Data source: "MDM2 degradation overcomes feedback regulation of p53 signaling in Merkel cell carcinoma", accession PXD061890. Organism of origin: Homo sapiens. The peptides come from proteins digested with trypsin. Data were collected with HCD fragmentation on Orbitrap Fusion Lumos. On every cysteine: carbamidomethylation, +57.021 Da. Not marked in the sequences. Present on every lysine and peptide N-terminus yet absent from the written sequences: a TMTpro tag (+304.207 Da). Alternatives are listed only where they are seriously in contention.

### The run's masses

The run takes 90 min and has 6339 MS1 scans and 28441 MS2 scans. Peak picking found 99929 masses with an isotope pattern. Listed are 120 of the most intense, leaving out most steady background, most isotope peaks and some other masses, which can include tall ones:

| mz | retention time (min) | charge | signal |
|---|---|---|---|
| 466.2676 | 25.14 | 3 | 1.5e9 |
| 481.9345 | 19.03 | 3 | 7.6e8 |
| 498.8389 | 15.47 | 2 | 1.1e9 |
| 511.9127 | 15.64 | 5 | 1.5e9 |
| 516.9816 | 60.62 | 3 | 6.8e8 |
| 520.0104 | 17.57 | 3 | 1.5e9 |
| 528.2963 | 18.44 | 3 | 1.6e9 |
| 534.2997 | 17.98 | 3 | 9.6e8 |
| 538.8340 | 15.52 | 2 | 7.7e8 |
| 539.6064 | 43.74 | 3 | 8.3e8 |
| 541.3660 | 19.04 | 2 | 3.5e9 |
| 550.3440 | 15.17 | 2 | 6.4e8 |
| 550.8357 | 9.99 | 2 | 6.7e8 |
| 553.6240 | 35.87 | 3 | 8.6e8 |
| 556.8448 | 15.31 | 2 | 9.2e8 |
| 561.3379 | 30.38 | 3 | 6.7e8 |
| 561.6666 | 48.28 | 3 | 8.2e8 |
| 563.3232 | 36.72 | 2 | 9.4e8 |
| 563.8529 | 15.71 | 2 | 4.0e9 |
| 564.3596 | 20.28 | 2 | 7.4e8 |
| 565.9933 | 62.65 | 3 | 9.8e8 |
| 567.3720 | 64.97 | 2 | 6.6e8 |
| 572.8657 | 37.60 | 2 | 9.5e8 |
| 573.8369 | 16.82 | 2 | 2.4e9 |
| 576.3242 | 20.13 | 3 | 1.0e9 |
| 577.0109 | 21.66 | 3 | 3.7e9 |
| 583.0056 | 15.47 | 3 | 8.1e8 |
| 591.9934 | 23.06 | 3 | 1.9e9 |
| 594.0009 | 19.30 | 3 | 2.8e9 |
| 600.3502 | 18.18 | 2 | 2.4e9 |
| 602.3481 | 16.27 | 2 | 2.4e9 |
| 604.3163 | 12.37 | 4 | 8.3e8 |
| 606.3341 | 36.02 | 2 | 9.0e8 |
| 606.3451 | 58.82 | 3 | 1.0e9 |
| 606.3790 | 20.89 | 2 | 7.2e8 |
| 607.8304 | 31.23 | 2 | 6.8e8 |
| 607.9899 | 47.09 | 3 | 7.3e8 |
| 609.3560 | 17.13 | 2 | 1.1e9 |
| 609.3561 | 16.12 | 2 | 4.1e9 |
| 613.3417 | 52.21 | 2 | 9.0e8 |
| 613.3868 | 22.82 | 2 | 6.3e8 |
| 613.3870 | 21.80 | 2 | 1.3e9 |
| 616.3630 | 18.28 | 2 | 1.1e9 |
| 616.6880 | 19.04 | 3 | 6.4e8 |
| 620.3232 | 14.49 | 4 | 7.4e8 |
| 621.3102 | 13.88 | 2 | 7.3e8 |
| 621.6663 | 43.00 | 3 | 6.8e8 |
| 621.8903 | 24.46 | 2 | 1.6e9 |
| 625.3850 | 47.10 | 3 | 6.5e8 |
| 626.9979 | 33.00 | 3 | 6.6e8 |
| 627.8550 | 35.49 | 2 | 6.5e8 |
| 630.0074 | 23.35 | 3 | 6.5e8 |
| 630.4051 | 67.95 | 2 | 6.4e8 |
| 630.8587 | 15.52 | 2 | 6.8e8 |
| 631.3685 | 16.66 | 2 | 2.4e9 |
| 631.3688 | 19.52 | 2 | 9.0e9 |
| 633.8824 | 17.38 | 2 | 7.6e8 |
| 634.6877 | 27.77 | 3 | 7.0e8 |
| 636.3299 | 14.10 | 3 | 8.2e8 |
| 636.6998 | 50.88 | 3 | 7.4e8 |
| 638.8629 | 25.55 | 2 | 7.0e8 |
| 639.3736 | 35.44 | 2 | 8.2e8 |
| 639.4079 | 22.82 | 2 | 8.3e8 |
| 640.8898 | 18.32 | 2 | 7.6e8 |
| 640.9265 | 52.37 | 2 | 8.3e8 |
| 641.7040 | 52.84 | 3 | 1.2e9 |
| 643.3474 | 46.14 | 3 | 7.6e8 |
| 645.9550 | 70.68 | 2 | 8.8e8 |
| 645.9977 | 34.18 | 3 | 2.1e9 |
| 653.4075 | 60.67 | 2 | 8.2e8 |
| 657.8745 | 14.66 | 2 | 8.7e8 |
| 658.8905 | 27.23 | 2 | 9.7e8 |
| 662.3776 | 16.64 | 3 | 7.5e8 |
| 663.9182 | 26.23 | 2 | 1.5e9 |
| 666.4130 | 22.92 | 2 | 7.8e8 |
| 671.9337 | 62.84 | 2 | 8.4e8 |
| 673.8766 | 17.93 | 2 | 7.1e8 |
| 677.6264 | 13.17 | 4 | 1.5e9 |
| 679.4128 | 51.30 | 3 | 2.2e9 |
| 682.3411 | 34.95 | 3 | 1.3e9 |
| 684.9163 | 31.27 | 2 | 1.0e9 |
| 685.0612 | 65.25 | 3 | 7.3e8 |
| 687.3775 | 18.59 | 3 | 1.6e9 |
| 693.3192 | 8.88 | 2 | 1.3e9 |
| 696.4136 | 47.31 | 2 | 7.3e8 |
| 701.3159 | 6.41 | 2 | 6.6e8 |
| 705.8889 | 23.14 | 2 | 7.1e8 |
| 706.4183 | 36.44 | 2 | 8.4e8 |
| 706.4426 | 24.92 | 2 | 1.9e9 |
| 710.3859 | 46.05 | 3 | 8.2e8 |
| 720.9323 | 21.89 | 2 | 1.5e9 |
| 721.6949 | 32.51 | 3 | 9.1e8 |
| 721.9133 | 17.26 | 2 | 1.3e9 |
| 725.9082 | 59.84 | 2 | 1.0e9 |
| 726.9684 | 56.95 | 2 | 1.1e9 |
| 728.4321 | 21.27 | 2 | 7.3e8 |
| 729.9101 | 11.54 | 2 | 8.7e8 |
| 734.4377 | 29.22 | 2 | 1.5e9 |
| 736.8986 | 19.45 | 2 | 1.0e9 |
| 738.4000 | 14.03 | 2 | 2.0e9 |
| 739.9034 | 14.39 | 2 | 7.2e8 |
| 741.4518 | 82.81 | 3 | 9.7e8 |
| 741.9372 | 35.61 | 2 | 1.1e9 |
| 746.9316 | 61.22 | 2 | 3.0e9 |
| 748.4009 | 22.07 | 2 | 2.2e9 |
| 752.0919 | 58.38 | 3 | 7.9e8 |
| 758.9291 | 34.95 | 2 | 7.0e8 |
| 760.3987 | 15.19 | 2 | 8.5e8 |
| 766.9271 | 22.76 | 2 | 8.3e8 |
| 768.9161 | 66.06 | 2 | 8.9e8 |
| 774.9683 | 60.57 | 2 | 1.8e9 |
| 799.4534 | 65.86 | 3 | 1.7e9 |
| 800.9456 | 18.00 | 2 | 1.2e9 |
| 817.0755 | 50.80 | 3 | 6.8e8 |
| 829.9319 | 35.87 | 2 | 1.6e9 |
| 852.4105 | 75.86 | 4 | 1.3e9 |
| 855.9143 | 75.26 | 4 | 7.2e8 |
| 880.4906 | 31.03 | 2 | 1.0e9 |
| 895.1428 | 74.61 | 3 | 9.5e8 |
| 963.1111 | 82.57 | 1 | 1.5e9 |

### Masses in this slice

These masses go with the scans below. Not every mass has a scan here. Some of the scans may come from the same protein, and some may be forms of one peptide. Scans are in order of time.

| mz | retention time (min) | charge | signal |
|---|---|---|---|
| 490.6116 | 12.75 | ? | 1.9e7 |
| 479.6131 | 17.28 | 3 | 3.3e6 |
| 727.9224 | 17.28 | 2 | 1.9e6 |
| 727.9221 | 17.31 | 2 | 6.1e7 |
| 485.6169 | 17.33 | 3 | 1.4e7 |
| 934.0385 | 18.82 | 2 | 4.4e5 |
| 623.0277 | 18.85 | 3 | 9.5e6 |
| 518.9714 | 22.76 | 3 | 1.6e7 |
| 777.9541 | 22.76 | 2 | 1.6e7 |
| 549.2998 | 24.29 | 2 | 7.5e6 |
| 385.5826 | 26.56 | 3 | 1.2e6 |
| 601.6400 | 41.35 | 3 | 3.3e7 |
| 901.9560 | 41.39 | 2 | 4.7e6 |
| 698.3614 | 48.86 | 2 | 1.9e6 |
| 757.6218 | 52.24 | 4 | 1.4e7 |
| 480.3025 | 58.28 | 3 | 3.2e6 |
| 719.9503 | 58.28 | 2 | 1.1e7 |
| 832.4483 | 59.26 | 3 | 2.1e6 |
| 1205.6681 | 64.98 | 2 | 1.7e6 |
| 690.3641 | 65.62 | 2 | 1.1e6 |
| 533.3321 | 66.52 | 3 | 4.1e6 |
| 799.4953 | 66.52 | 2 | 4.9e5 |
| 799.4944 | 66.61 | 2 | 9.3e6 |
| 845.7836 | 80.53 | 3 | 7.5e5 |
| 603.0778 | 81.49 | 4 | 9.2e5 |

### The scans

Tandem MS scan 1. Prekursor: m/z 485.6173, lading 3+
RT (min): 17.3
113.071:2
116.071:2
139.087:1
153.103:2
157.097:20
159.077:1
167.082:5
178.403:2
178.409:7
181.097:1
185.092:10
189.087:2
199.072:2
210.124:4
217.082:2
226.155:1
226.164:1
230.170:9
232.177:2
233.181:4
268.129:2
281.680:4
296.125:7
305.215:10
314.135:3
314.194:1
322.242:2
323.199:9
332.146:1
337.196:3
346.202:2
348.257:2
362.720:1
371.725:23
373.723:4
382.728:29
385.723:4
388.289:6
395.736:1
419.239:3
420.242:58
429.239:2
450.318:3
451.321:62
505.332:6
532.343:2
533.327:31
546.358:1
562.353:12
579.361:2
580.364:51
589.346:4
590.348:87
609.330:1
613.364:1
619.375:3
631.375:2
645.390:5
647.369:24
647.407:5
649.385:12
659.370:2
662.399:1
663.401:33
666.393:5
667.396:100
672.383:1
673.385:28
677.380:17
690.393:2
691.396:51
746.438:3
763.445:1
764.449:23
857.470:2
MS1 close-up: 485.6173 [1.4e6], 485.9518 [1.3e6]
Proposed sequence: DLGTPSEK 99%
Assignments:
mz,ion
157.097,int(PS-CO)
159.077,int(GT)
167.082,int(PS-H2O)
185.092,int(PS)
189.087,int(SE-CO)
199.072,int(SE-H2O)
217.082,int(SE)
226.164,y1^2+
281.680,y2-H2O^2+
296.125,int(PSE-H2O)
305.215,whole tag
314.135,int(PSE)
373.723,y4-H2O^2+
382.728,y4^2+
420.242,b1
451.321,y1
505.332,a2
533.327,b2
562.353,a3
580.364,y2
590.348,b3
649.385,y3-H2O
663.401,a4
667.396,y3
673.385,b4-H2O
691.396,b4
746.438,y4-H2O
764.449,y4
857.470,b6-H2O

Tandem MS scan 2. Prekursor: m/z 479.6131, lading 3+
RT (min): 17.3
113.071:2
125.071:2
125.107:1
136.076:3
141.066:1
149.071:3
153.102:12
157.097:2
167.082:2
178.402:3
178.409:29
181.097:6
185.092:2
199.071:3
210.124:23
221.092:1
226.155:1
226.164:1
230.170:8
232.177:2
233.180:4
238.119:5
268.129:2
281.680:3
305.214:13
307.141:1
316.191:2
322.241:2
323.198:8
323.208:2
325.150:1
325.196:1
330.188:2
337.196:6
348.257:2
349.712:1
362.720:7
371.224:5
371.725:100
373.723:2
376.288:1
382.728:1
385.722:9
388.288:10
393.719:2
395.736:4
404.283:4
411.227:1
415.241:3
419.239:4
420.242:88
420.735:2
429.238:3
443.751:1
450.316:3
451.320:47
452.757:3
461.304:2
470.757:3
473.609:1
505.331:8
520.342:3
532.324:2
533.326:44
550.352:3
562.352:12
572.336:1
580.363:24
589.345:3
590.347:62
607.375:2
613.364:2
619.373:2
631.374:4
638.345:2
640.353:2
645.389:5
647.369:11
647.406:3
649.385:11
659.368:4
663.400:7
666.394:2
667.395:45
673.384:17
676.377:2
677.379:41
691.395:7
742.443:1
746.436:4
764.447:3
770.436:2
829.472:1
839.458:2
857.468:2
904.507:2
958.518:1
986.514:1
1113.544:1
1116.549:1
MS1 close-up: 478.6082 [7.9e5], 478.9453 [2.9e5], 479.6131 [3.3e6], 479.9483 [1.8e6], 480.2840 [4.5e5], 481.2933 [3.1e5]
Against scan 1, the neutral mass is about 18.01 Da lighter. The peaks in common include that scan's b2, b3, y1, y1^2+, y2, y3, y4 and y4^2+. Shifted by that mass: scan 1's b4 to 673.384.
Proposed sequence: DLGT(-18.01)PSEK 80%; else DLGTPS(-18.01)EK 10%
The doubt is over which residue is modified.
Assignments, assuming the first:
mz,ion
113.071,int(GT(-18.01)-CO)
141.066,int(GT(-18.01))
153.102,int(T(-18.01)P-CO)
157.097,int(PS-CO)
167.082,int(PS-H2O)
181.097,int(T(-18.01)P)
185.092,int(PS)
226.164,y1^2+
238.119,int(GT(-18.01)P)
268.129,int(T(-18.01)PS)
281.680,y2-H2O^2+
305.214,whole tag
325.150,int(GT(-18.01)PS)
325.196,y3-H2O^2+
373.723,y4-H2O^2+
382.728,y4^2+
415.241,y5-H2O^2+
420.242,b1
443.751,y6-H2O^2+
451.320,y1
452.757,y6^2+
473.609,prec-H2O^3+
505.331,a2
533.326,b2
562.352,a3
572.336,b3-H2O
580.363,y2
590.347,b3
645.389,a4
649.385,y3-H2O
667.395,y3
673.384,b4
742.443,a5
746.436,y4-H2O
764.447,y4
770.436,b5
829.472,y5-H2O
839.458,b6-H2O
857.468,b6
904.507,y6
958.518,a7
986.514,b7

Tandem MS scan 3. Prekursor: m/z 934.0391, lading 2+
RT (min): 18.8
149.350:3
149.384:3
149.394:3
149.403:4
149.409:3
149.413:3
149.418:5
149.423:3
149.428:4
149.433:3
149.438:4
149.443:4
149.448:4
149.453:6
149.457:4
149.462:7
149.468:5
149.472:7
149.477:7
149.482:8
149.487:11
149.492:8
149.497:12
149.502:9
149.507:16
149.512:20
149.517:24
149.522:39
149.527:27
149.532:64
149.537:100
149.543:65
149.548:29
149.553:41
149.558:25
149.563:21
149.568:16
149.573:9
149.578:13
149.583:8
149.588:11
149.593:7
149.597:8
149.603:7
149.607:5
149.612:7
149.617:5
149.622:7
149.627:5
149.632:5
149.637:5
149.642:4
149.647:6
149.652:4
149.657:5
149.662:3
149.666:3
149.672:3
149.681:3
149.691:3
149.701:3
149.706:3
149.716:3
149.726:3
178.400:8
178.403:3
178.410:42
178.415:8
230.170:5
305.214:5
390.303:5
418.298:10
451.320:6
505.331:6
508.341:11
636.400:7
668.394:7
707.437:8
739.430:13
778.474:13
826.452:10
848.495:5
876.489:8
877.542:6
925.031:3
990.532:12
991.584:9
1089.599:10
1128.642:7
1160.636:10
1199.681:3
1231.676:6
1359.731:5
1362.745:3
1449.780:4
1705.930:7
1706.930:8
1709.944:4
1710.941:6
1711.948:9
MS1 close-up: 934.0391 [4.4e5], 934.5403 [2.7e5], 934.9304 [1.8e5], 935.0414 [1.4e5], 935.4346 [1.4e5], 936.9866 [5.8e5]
Proposed sequence: ISYAHNVAAQGK 99%
Assignments:
mz,ion
305.214,whole tag
390.303,a1
418.298,b1
451.320,y1
505.331,b2
508.341,y2
636.400,y3
668.394,b3
707.437,y4
739.430,b4
778.474,y5
848.495,a5
876.489,b5
877.542,y6
925.031,prec-H2O^2+
990.532,b6
991.584,y7
1089.599,b7
1128.642,y8
1160.636,b8
1199.681,y9
1231.676,b9
1359.731,b10
1362.745,y10
1449.780,y11

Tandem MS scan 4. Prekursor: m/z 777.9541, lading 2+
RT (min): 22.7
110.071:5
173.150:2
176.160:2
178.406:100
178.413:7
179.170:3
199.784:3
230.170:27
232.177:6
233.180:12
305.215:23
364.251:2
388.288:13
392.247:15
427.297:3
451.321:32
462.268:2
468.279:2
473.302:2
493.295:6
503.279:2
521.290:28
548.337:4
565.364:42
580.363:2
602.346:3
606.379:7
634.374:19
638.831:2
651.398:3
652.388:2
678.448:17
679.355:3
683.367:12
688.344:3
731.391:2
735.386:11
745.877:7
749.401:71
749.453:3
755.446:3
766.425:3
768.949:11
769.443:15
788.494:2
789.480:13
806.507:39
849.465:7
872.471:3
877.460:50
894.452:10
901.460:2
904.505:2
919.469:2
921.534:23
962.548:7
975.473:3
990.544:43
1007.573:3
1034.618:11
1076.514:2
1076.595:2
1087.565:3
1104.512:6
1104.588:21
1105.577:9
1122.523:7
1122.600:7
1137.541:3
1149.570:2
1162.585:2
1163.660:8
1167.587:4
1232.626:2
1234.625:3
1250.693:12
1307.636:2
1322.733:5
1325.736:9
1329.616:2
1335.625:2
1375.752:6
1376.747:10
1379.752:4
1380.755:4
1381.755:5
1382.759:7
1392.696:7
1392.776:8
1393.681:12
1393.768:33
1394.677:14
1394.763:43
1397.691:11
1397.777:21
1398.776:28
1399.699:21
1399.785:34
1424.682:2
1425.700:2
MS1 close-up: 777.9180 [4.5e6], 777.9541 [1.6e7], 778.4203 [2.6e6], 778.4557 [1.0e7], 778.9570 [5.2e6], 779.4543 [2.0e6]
Proposed sequence: SEIDQINK 99%
Assignments:
mz,ion
305.215,whole tag
364.251,a1
392.247,b1
451.321,y1
493.295,a2
503.279,b2-H2O
521.290,b2
548.337,y2-NH3
565.364,y2
606.379,a3
634.374,b3
678.448,y3
731.391,b4-H2O
749.401,b4
768.949,prec-H2O^2+
769.443,prec-NH3^2+
788.494,y4-H2O
789.480,y4-NH3
806.507,y4
849.465,a5
877.460,b5
904.505,y5-NH3
921.534,y5
962.548,a6
990.544,b6
1034.618,y6
1076.595,a7
1087.565,b7-NH3
1104.588,b7
1163.660,y7

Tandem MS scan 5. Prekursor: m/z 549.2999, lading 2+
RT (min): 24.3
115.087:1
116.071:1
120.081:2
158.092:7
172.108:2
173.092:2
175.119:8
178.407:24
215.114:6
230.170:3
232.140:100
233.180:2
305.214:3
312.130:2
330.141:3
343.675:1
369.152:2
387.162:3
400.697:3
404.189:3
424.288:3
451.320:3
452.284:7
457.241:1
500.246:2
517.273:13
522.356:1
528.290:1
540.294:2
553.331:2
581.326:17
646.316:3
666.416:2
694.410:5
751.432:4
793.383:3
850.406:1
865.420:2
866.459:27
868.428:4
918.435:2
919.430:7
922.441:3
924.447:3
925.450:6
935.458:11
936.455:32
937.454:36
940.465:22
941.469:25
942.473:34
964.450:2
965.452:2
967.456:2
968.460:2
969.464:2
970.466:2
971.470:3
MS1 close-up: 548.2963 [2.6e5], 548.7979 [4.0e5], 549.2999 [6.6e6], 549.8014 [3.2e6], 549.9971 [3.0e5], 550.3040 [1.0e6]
Proposed sequence: FELGDGR 99%
Assignments:
mz,ion
120.081,imm. F
158.092,y1-NH3
175.119,y1
215.114,y2-NH3
232.140,y2
305.214,whole tag
330.141,y3-NH3
387.162,y4-NH3
404.189,y4
424.288,a1
452.284,b1
500.246,y5-NH3
517.273,y5
540.294,prec-H2O^2+
553.331,a2
581.326,b2
646.316,y6
666.416,a3
694.410,b3
751.432,b4
866.459,b5

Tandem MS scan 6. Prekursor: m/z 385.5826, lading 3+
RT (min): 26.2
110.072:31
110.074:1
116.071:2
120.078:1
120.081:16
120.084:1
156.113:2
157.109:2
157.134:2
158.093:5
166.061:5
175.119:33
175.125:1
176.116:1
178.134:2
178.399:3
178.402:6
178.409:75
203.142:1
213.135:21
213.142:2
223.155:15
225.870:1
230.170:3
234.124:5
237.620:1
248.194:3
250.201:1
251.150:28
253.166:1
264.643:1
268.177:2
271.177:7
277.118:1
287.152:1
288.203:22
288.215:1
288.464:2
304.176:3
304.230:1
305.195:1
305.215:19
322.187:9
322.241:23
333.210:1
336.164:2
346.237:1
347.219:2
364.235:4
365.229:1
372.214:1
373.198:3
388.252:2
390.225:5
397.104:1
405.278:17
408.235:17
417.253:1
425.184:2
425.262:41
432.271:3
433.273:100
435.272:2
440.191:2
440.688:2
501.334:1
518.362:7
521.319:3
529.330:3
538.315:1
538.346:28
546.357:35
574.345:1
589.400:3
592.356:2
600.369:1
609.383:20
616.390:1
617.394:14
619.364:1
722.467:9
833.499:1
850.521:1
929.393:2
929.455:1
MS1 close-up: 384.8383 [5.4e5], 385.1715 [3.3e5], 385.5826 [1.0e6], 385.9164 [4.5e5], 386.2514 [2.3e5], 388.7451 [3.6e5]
Proposed sequence: QLAIHLR 99%
Assignments:
mz,ion
110.072,imm. H
157.109,y1-H2O
158.093,y1-NH3
175.119,y1
213.135,y3^2+
223.155,int(IH-CO)
251.150,int(IH)
271.177,y2-NH3
288.203,y2
305.195,y5^2+
305.215,whole tag
322.187,int(AIH)
364.235,int(IHL)
405.278,a1
408.235,y3-NH3
425.262,y3
433.273,b1
435.272,int(LAIH)
518.362,a2
521.319,y4-NH3
529.330,b2-NH3
538.346,y4
546.357,b2
589.400,a3
592.356,y5-NH3
600.369,b3-NH3
609.383,y5
617.394,b3
722.467,y6

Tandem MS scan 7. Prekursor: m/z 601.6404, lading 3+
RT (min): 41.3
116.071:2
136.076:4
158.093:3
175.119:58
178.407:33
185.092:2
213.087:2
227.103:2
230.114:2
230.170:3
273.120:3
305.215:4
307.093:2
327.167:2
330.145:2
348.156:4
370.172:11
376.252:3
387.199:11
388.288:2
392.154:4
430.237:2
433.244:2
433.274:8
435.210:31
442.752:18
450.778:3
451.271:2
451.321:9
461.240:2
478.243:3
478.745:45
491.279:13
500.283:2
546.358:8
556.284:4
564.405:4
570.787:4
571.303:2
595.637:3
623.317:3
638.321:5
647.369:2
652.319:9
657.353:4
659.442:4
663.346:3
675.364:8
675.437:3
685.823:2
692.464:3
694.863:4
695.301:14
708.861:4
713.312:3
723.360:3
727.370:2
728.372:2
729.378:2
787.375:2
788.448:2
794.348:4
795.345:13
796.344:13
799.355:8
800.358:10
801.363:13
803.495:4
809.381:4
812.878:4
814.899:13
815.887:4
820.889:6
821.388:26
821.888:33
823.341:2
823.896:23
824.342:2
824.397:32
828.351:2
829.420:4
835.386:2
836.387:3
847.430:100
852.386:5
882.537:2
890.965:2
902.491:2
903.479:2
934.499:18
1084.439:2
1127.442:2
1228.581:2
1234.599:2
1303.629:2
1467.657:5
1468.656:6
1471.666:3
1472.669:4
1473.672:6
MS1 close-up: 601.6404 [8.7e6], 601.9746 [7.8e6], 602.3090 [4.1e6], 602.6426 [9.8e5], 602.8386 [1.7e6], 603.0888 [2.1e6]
Proposed sequence: QLICDPSYIPDR and a sodium ion in place of a proton (+21.982 Da), position not fixed by the fragments 90%
Assignments:
mz,ion
136.076,imm. Y
158.093,y1-NH3
175.119,y1
273.120,y2-NH3
305.215,whole tag
330.145,int(PSY-H2O)
348.156,int(PSY)
370.172,y3-NH3
387.199,y3
433.274,b1
461.240,int(PSYI)
500.283,y4
546.358,b2
595.637,prec-H2O^3+
659.442,b3
663.346,y5
685.823,y11^2+
829.420,y7-H2O
847.430,y7
1127.442,y9-NH3
1303.629,b8

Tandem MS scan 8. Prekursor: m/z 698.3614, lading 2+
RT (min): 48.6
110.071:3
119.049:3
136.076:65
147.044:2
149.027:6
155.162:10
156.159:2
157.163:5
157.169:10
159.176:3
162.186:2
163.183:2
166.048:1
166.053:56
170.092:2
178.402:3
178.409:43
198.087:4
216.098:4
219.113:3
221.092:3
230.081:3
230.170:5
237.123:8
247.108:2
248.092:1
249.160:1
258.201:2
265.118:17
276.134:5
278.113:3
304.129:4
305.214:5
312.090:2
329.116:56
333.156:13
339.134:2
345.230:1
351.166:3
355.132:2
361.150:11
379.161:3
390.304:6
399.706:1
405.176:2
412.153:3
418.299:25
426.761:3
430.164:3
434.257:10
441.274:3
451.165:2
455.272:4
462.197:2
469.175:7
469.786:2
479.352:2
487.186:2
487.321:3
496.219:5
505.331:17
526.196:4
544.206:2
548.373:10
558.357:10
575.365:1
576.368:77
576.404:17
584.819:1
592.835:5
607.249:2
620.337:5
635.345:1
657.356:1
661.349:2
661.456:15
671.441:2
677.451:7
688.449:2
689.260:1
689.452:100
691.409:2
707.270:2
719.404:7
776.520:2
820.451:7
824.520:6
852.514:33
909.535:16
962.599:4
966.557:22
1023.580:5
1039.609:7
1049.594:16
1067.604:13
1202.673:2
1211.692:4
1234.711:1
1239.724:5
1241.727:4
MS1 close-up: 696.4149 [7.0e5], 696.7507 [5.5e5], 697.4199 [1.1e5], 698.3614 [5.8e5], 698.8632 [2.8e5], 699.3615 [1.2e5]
Proposed sequence: LSAIYGGTYM(+15.99) 99%
Assignments:
mz,ion
136.076,imm. Y
166.053,y1
198.087,int(GGT-H2O)
216.098,int(GGT)
221.092,int(YG)
265.118,y2-CH4SO
278.113,int(YGG)
305.214,whole tag
329.116,y2
379.161,int(YGGT)
390.304,a1
412.153,y3-H2O
418.299,b1
430.164,y3
469.175,y4-H2O
487.186,y4
487.321,b2-H2O
505.331,b2
526.196,y5-H2O
544.206,y5
548.373,a3
558.357,b3-H2O
576.368,b3
661.456,a4
671.441,b4-H2O
689.260,y6-H2O
689.452,b4
707.270,y6
824.520,a5
852.514,b5
909.535,b6
966.557,b7
1039.609,a8
1049.594,b8-H2O
1067.604,b8

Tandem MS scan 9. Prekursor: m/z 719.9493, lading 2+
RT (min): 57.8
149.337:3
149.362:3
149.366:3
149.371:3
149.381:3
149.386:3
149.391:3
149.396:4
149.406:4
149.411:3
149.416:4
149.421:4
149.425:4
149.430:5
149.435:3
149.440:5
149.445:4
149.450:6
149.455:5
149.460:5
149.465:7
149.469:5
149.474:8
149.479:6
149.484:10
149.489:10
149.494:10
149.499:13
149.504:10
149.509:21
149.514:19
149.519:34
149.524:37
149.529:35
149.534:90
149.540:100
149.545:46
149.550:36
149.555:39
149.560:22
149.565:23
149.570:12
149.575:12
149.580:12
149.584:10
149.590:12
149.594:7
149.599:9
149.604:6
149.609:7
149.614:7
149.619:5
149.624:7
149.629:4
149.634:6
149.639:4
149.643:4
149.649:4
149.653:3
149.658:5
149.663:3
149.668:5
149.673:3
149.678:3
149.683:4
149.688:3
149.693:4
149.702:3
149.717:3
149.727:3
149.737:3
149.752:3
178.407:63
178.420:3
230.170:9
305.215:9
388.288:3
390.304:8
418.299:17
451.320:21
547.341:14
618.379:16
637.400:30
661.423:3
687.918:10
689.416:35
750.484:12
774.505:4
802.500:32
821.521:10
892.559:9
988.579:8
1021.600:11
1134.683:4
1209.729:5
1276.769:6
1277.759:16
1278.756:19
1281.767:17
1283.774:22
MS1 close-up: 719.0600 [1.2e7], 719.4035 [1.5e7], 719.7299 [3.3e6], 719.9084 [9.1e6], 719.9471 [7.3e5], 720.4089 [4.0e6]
Proposed sequence: IEAAIWK 99%
Assignments:
mz,ion
305.215,whole tag
390.304,a1
418.299,b1
451.320,y1
547.341,b2
618.379,b3
637.400,y2
661.423,a4
689.416,b4
750.484,y3
774.505,a5
802.500,b5
821.521,y4
892.559,y5
988.579,b6
1021.600,y6

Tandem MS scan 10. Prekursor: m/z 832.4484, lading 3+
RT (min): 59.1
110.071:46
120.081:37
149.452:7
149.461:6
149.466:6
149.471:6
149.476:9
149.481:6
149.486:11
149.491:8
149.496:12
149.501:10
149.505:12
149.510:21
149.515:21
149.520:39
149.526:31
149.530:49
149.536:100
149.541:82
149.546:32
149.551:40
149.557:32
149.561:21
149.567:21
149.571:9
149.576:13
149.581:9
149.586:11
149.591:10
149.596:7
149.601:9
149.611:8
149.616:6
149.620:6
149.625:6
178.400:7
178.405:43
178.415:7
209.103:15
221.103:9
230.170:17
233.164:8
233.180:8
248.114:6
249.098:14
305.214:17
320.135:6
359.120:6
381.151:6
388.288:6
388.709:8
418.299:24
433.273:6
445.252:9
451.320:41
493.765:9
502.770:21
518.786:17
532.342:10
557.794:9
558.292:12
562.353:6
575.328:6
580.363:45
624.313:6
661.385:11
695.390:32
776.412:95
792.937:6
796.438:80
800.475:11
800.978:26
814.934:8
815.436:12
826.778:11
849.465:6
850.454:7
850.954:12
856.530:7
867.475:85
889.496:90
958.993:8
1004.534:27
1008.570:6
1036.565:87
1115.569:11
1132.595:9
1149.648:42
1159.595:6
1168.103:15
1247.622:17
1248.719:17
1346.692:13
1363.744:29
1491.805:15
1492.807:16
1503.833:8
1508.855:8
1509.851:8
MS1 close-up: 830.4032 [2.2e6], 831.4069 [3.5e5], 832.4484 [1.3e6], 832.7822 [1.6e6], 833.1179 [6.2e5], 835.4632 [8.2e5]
Proposed sequence: LNEDIFIVDQHATDEK 99%
Assignments:
mz,ion
110.071,imm. H
120.081,imm. F
209.103,int(HA)
305.214,whole tag
359.120,int(NED)
381.151,int(DQH)
418.299,b1
451.320,y1
493.765,y6-H2O^2+
502.770,y6^2+
532.342,b2
557.794,y7-H2O^2+
558.292,y7-NH3^2+
562.353,y2-H2O
580.363,y2
624.313,y8^2+
661.385,b3
695.390,y3
776.412,b4
796.438,y4
814.934,b11^2+
815.436,b11^2+ M+1
826.778,prec-NH3^3+
849.465,y5-H2O
850.454,b12^2+
850.954,b12^2+ M+1
867.475,y5
889.496,b5
1004.534,y6
1008.570,a6
1036.565,b6
1115.569,y7-NH3
1132.595,y7
1149.648,b7
1247.622,y8
1248.719,b8
1346.692,y9
1363.744,b9
1491.805,b10
1492.807,b10 M+1

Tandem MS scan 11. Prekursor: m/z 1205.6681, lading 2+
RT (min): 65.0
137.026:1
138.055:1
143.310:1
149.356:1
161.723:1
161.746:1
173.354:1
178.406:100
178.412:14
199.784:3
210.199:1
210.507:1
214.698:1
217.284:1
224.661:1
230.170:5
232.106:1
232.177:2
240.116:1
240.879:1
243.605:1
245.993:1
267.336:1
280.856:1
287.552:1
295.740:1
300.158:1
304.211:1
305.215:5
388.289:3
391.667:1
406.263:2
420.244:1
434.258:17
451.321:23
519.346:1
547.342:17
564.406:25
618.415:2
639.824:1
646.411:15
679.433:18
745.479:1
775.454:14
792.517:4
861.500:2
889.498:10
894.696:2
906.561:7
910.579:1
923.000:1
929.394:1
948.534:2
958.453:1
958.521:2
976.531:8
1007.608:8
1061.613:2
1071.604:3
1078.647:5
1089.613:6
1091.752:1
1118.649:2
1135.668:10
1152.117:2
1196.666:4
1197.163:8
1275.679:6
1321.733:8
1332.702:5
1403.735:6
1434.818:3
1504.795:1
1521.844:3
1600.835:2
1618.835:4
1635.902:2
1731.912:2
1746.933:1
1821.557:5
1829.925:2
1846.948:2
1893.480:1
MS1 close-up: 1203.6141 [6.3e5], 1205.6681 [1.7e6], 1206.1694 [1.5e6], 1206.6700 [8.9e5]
Proposed sequence: ELVENSLDAGATNIDLK 99%
Assignments:
mz,ion
300.158,int(LDA)
305.215,whole tag
406.263,a1
434.258,b1
451.321,y1
519.346,a2
547.342,b2
564.406,y2
618.415,a3
646.411,b3
679.433,y3
775.454,b4
792.517,y4
861.500,a5
889.498,b5
906.561,y5
948.534,a6
958.521,b6-H2O
976.531,b6
1007.608,y6
1061.613,y7-NH3
1071.604,b7-H2O
1078.647,y7
1089.613,b7
1118.649,y8-NH3
1135.668,y8
1196.666,prec-H2O^2+
1197.163,prec-NH3^2+
1275.679,b9
1321.733,y10
1332.702,b10
1403.735,b11
1434.818,y11
1504.795,b12
1521.844,y12
1618.835,b13
1635.902,y13
1731.912,b14
1746.933,y14-H2O
1829.925,b15-NH3
1846.948,b15

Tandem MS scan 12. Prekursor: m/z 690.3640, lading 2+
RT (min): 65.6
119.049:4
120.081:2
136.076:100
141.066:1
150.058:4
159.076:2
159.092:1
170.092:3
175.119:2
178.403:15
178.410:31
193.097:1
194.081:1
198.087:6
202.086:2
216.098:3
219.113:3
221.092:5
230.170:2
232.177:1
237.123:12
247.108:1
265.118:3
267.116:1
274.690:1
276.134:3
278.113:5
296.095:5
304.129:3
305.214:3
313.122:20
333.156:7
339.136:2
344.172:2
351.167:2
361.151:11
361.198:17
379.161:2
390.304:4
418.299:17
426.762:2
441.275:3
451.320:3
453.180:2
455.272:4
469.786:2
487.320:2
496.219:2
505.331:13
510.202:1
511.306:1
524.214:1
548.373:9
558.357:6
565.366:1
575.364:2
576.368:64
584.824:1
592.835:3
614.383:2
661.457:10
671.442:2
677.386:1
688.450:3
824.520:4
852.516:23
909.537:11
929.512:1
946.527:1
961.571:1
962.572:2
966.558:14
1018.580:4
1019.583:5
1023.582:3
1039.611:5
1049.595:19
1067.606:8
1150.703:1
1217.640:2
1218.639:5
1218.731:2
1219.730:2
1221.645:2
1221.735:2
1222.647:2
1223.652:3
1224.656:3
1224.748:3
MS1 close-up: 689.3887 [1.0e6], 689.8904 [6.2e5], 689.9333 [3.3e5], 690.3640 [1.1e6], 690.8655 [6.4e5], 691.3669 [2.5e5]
Relative to scan 8, the neutral mass is about 15.99 Da lighter. The peaks in common include scan 8's b1, b2, b3, b5, b6, b7 and b8. Shifted by that mass: scan 8's y1 to 150.058, y2 to 313.122.
Proposed sequence: LSAIYGGTYM 99%
Assignments:
mz,ion
136.076,imm. Y
141.066,int(SA-H2O)
150.058,y1
159.076,int(SA)
193.097,int(YG-CO)
198.087,int(GGT-H2O)
216.098,int(GGT)
221.092,int(YG)
237.123,int(TY-CO)
247.108,int(TY-H2O)
265.118,int(TY)
278.113,int(YGG)
305.214,whole tag
313.122,y2
379.161,int(YGGT)
390.304,a1
418.299,b1
453.180,y4-H2O
487.320,b2-H2O
505.331,b2
510.202,y5-H2O
548.373,a3
558.357,b3-H2O
576.368,b3
671.442,b4-H2O
824.520,a5
852.516,b5
909.537,b6
966.558,b7
1039.611,a8
1049.595,b8-H2O
1067.606,b8

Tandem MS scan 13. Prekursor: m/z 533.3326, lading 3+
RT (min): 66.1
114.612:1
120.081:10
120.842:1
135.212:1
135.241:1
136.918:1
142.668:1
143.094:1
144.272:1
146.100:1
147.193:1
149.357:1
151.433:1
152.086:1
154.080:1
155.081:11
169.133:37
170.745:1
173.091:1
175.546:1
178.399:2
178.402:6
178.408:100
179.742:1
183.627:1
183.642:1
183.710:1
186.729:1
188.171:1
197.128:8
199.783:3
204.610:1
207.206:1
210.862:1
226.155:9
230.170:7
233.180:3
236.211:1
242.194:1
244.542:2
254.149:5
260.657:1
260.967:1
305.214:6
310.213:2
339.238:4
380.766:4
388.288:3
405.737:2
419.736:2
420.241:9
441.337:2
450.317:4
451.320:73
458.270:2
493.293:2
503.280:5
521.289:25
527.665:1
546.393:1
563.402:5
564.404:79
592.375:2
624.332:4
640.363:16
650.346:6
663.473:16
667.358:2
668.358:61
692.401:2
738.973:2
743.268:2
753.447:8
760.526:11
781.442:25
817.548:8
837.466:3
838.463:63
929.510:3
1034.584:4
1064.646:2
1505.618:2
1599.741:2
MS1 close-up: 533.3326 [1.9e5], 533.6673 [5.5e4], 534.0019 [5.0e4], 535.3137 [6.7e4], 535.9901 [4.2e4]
Proposed sequence: DTFLGPVLK 99%
Assignments:
mz,ion
120.081,imm. F
155.081,int(GP)
169.133,int(PV-CO)
197.128,int(PV)
254.149,int(GPV)
305.214,whole tag
310.213,int(PVL)
380.766,y4^2+
420.241,b1
451.320,y1
493.293,a2
503.280,b2-H2O
521.289,b2
546.393,y2-H2O
564.404,y2
640.363,a3
650.346,b3-H2O
663.473,y3
668.358,b3
753.447,a4
760.526,y4
781.442,b4
817.548,y5
838.463,b5
1034.584,b7

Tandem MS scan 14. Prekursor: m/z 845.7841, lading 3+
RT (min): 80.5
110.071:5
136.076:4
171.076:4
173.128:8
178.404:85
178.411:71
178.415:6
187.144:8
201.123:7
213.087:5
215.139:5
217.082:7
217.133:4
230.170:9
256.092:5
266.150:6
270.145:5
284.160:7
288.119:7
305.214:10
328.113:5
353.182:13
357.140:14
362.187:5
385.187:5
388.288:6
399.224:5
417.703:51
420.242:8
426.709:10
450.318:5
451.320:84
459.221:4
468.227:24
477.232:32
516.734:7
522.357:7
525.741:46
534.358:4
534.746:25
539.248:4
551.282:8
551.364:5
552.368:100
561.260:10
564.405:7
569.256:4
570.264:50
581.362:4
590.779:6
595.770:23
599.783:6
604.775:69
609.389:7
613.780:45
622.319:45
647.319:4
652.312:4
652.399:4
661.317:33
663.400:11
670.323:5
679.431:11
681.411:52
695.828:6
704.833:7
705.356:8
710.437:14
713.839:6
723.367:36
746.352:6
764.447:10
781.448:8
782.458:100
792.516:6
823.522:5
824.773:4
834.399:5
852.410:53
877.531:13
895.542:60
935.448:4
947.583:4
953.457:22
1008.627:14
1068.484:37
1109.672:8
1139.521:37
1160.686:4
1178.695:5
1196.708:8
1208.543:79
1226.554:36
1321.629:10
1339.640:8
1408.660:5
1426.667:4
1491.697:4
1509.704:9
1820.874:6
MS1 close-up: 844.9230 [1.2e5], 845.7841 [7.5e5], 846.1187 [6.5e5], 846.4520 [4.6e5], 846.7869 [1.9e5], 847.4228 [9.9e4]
Proposed sequence: DMATETDASLSTLLTETK 99%
Assignments:
mz,ion
173.128,int(SL-CO)
187.144,int(TL-CO)
201.123,int(SL)
215.139,int(TL)
217.082,int(TD)
288.119,int(TDA)
305.214,whole tag
420.242,b1
451.320,y1
534.358,y2-H2O
551.282,b2
552.368,y2
622.319,b3
663.400,y3-H2O
681.411,y3
705.356,b4-H2O
723.367,b4
764.447,y4-H2O
782.458,y4
834.399,b5-H2O
852.410,b5
877.531,y5-H2O
895.542,y5
935.448,b6-H2O
953.457,b6
1008.627,y6
1068.484,b7
1109.672,y7
1139.521,b8
1178.695,y8-H2O
1196.708,y8
1208.543,b9-H2O
1226.554,b9
1321.629,b10-H2O
1339.640,b10
1408.660,b11-H2O
1426.667,b11
1509.704,b12-H2O

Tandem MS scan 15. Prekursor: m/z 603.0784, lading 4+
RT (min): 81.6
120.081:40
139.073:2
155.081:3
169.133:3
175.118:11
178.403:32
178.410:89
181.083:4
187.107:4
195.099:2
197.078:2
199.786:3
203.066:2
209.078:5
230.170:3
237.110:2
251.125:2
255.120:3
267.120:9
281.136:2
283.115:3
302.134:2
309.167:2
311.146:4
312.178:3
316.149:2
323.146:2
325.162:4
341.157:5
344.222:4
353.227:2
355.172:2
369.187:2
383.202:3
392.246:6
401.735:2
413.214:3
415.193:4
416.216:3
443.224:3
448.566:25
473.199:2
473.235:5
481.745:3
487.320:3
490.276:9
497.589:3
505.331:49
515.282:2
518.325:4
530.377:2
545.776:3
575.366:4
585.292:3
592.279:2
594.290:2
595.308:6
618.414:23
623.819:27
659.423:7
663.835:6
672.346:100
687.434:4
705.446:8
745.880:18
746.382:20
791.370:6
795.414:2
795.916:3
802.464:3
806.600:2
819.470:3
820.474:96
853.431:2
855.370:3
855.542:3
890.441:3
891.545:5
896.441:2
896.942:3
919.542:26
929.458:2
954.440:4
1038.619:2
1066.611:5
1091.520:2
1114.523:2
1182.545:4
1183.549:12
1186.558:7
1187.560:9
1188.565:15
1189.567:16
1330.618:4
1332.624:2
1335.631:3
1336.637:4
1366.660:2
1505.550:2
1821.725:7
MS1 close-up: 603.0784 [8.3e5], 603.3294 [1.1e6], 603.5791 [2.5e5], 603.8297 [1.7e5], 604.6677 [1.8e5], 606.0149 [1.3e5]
Proposed sequence: none found

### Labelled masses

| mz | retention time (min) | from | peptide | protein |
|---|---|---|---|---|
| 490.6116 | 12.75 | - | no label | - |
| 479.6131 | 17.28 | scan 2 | DLGT(-18.01)PSEK (site uncertain) | CDK11B |
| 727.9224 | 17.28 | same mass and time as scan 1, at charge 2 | DLGTPSEK | CDK11B |
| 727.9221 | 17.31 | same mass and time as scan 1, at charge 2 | DLGTPSEK | CDK11B |
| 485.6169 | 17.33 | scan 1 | DLGTPSEK | CDK11B |
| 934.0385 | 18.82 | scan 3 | ISYAHNVAAQGK | GDI1 |
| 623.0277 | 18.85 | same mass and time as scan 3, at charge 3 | ISYAHNVAAQGK | GDI1 |
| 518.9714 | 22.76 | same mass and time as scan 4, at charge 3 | SEIDQINK | CDK11B (or a close relative) |
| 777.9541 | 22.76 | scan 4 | SEIDQINK | CDK11B (or a close relative) |
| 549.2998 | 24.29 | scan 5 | FELGDGR | CDK11B (or a close relative) |
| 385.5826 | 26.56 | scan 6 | QLAIHLR | NOC2L |
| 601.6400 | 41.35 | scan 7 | QLICDPSYIPDR, carrying a sodium ion in place of a proton (+21.982 Da) at an undetermined site | GDI1 |
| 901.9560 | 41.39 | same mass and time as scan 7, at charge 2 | QLICDPSYIPDR with a sodium ion in place of a proton (+21.982 Da); the site is not settled | GDI1 |
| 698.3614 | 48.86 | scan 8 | LSAIYGGTYM(+15.99) | GDI1 (or a close relative) |
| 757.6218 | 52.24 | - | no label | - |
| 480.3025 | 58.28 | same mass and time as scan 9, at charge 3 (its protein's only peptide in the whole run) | IEAAIWK | MRPL19 (rests on one peptide) |
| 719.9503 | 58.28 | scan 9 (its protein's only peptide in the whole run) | IEAAIWK | MRPL19 (rests on one peptide) |
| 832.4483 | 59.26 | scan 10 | LNEDIFIVDQHATDEK | PMS2 |
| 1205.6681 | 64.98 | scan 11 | ELVENSLDAGATNIDLK | PMS2 (or a close relative) |
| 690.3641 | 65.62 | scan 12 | LSAIYGGTYM | GDI1 (or a close relative) |
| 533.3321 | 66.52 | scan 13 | DTFLGPVLK | NOC2L |
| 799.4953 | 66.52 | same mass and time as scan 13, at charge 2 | DTFLGPVLK | NOC2L |
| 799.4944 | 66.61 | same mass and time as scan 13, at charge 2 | DTFLGPVLK | NOC2L |
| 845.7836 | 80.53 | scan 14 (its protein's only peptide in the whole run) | DMATETDASLSTLLTETK | TDRKH (rests on one peptide) |
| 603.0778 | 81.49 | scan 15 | no label | - |

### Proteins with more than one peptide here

- Scans 1, 2, 4 and 5: 3 peptides of Cyclin-dependent kinase 11B (CDK11B, P21127). These scans cover residues 243-249, 642-649 and 653-660 of its 795 residues. 2 of the peptides could also come from a close relative.
- Scans 3, 7, 8 and 12: 3 peptides of Rab GDP dissociation inhibitor alpha (GDI1, P31150). These scans cover residues 241-250, 279-290 and 337-348 of its 447 residues. 1 of the peptides could also come from a close relative.
- Scans 6 and 13: 2 peptides of Nucleolar complex protein 2 homolog (NOC2L, Q9Y3T9). These scans cover residues 326-334 and 383-389 of its 749 residues.
- Scans 10 and 11: 2 peptides of Mismatch repair endonuclease PMS2 (PMS2, P54278). These scans cover residues 41-57 and 691-706 of its 862 residues. 1 of the peptides could also come from a close relative.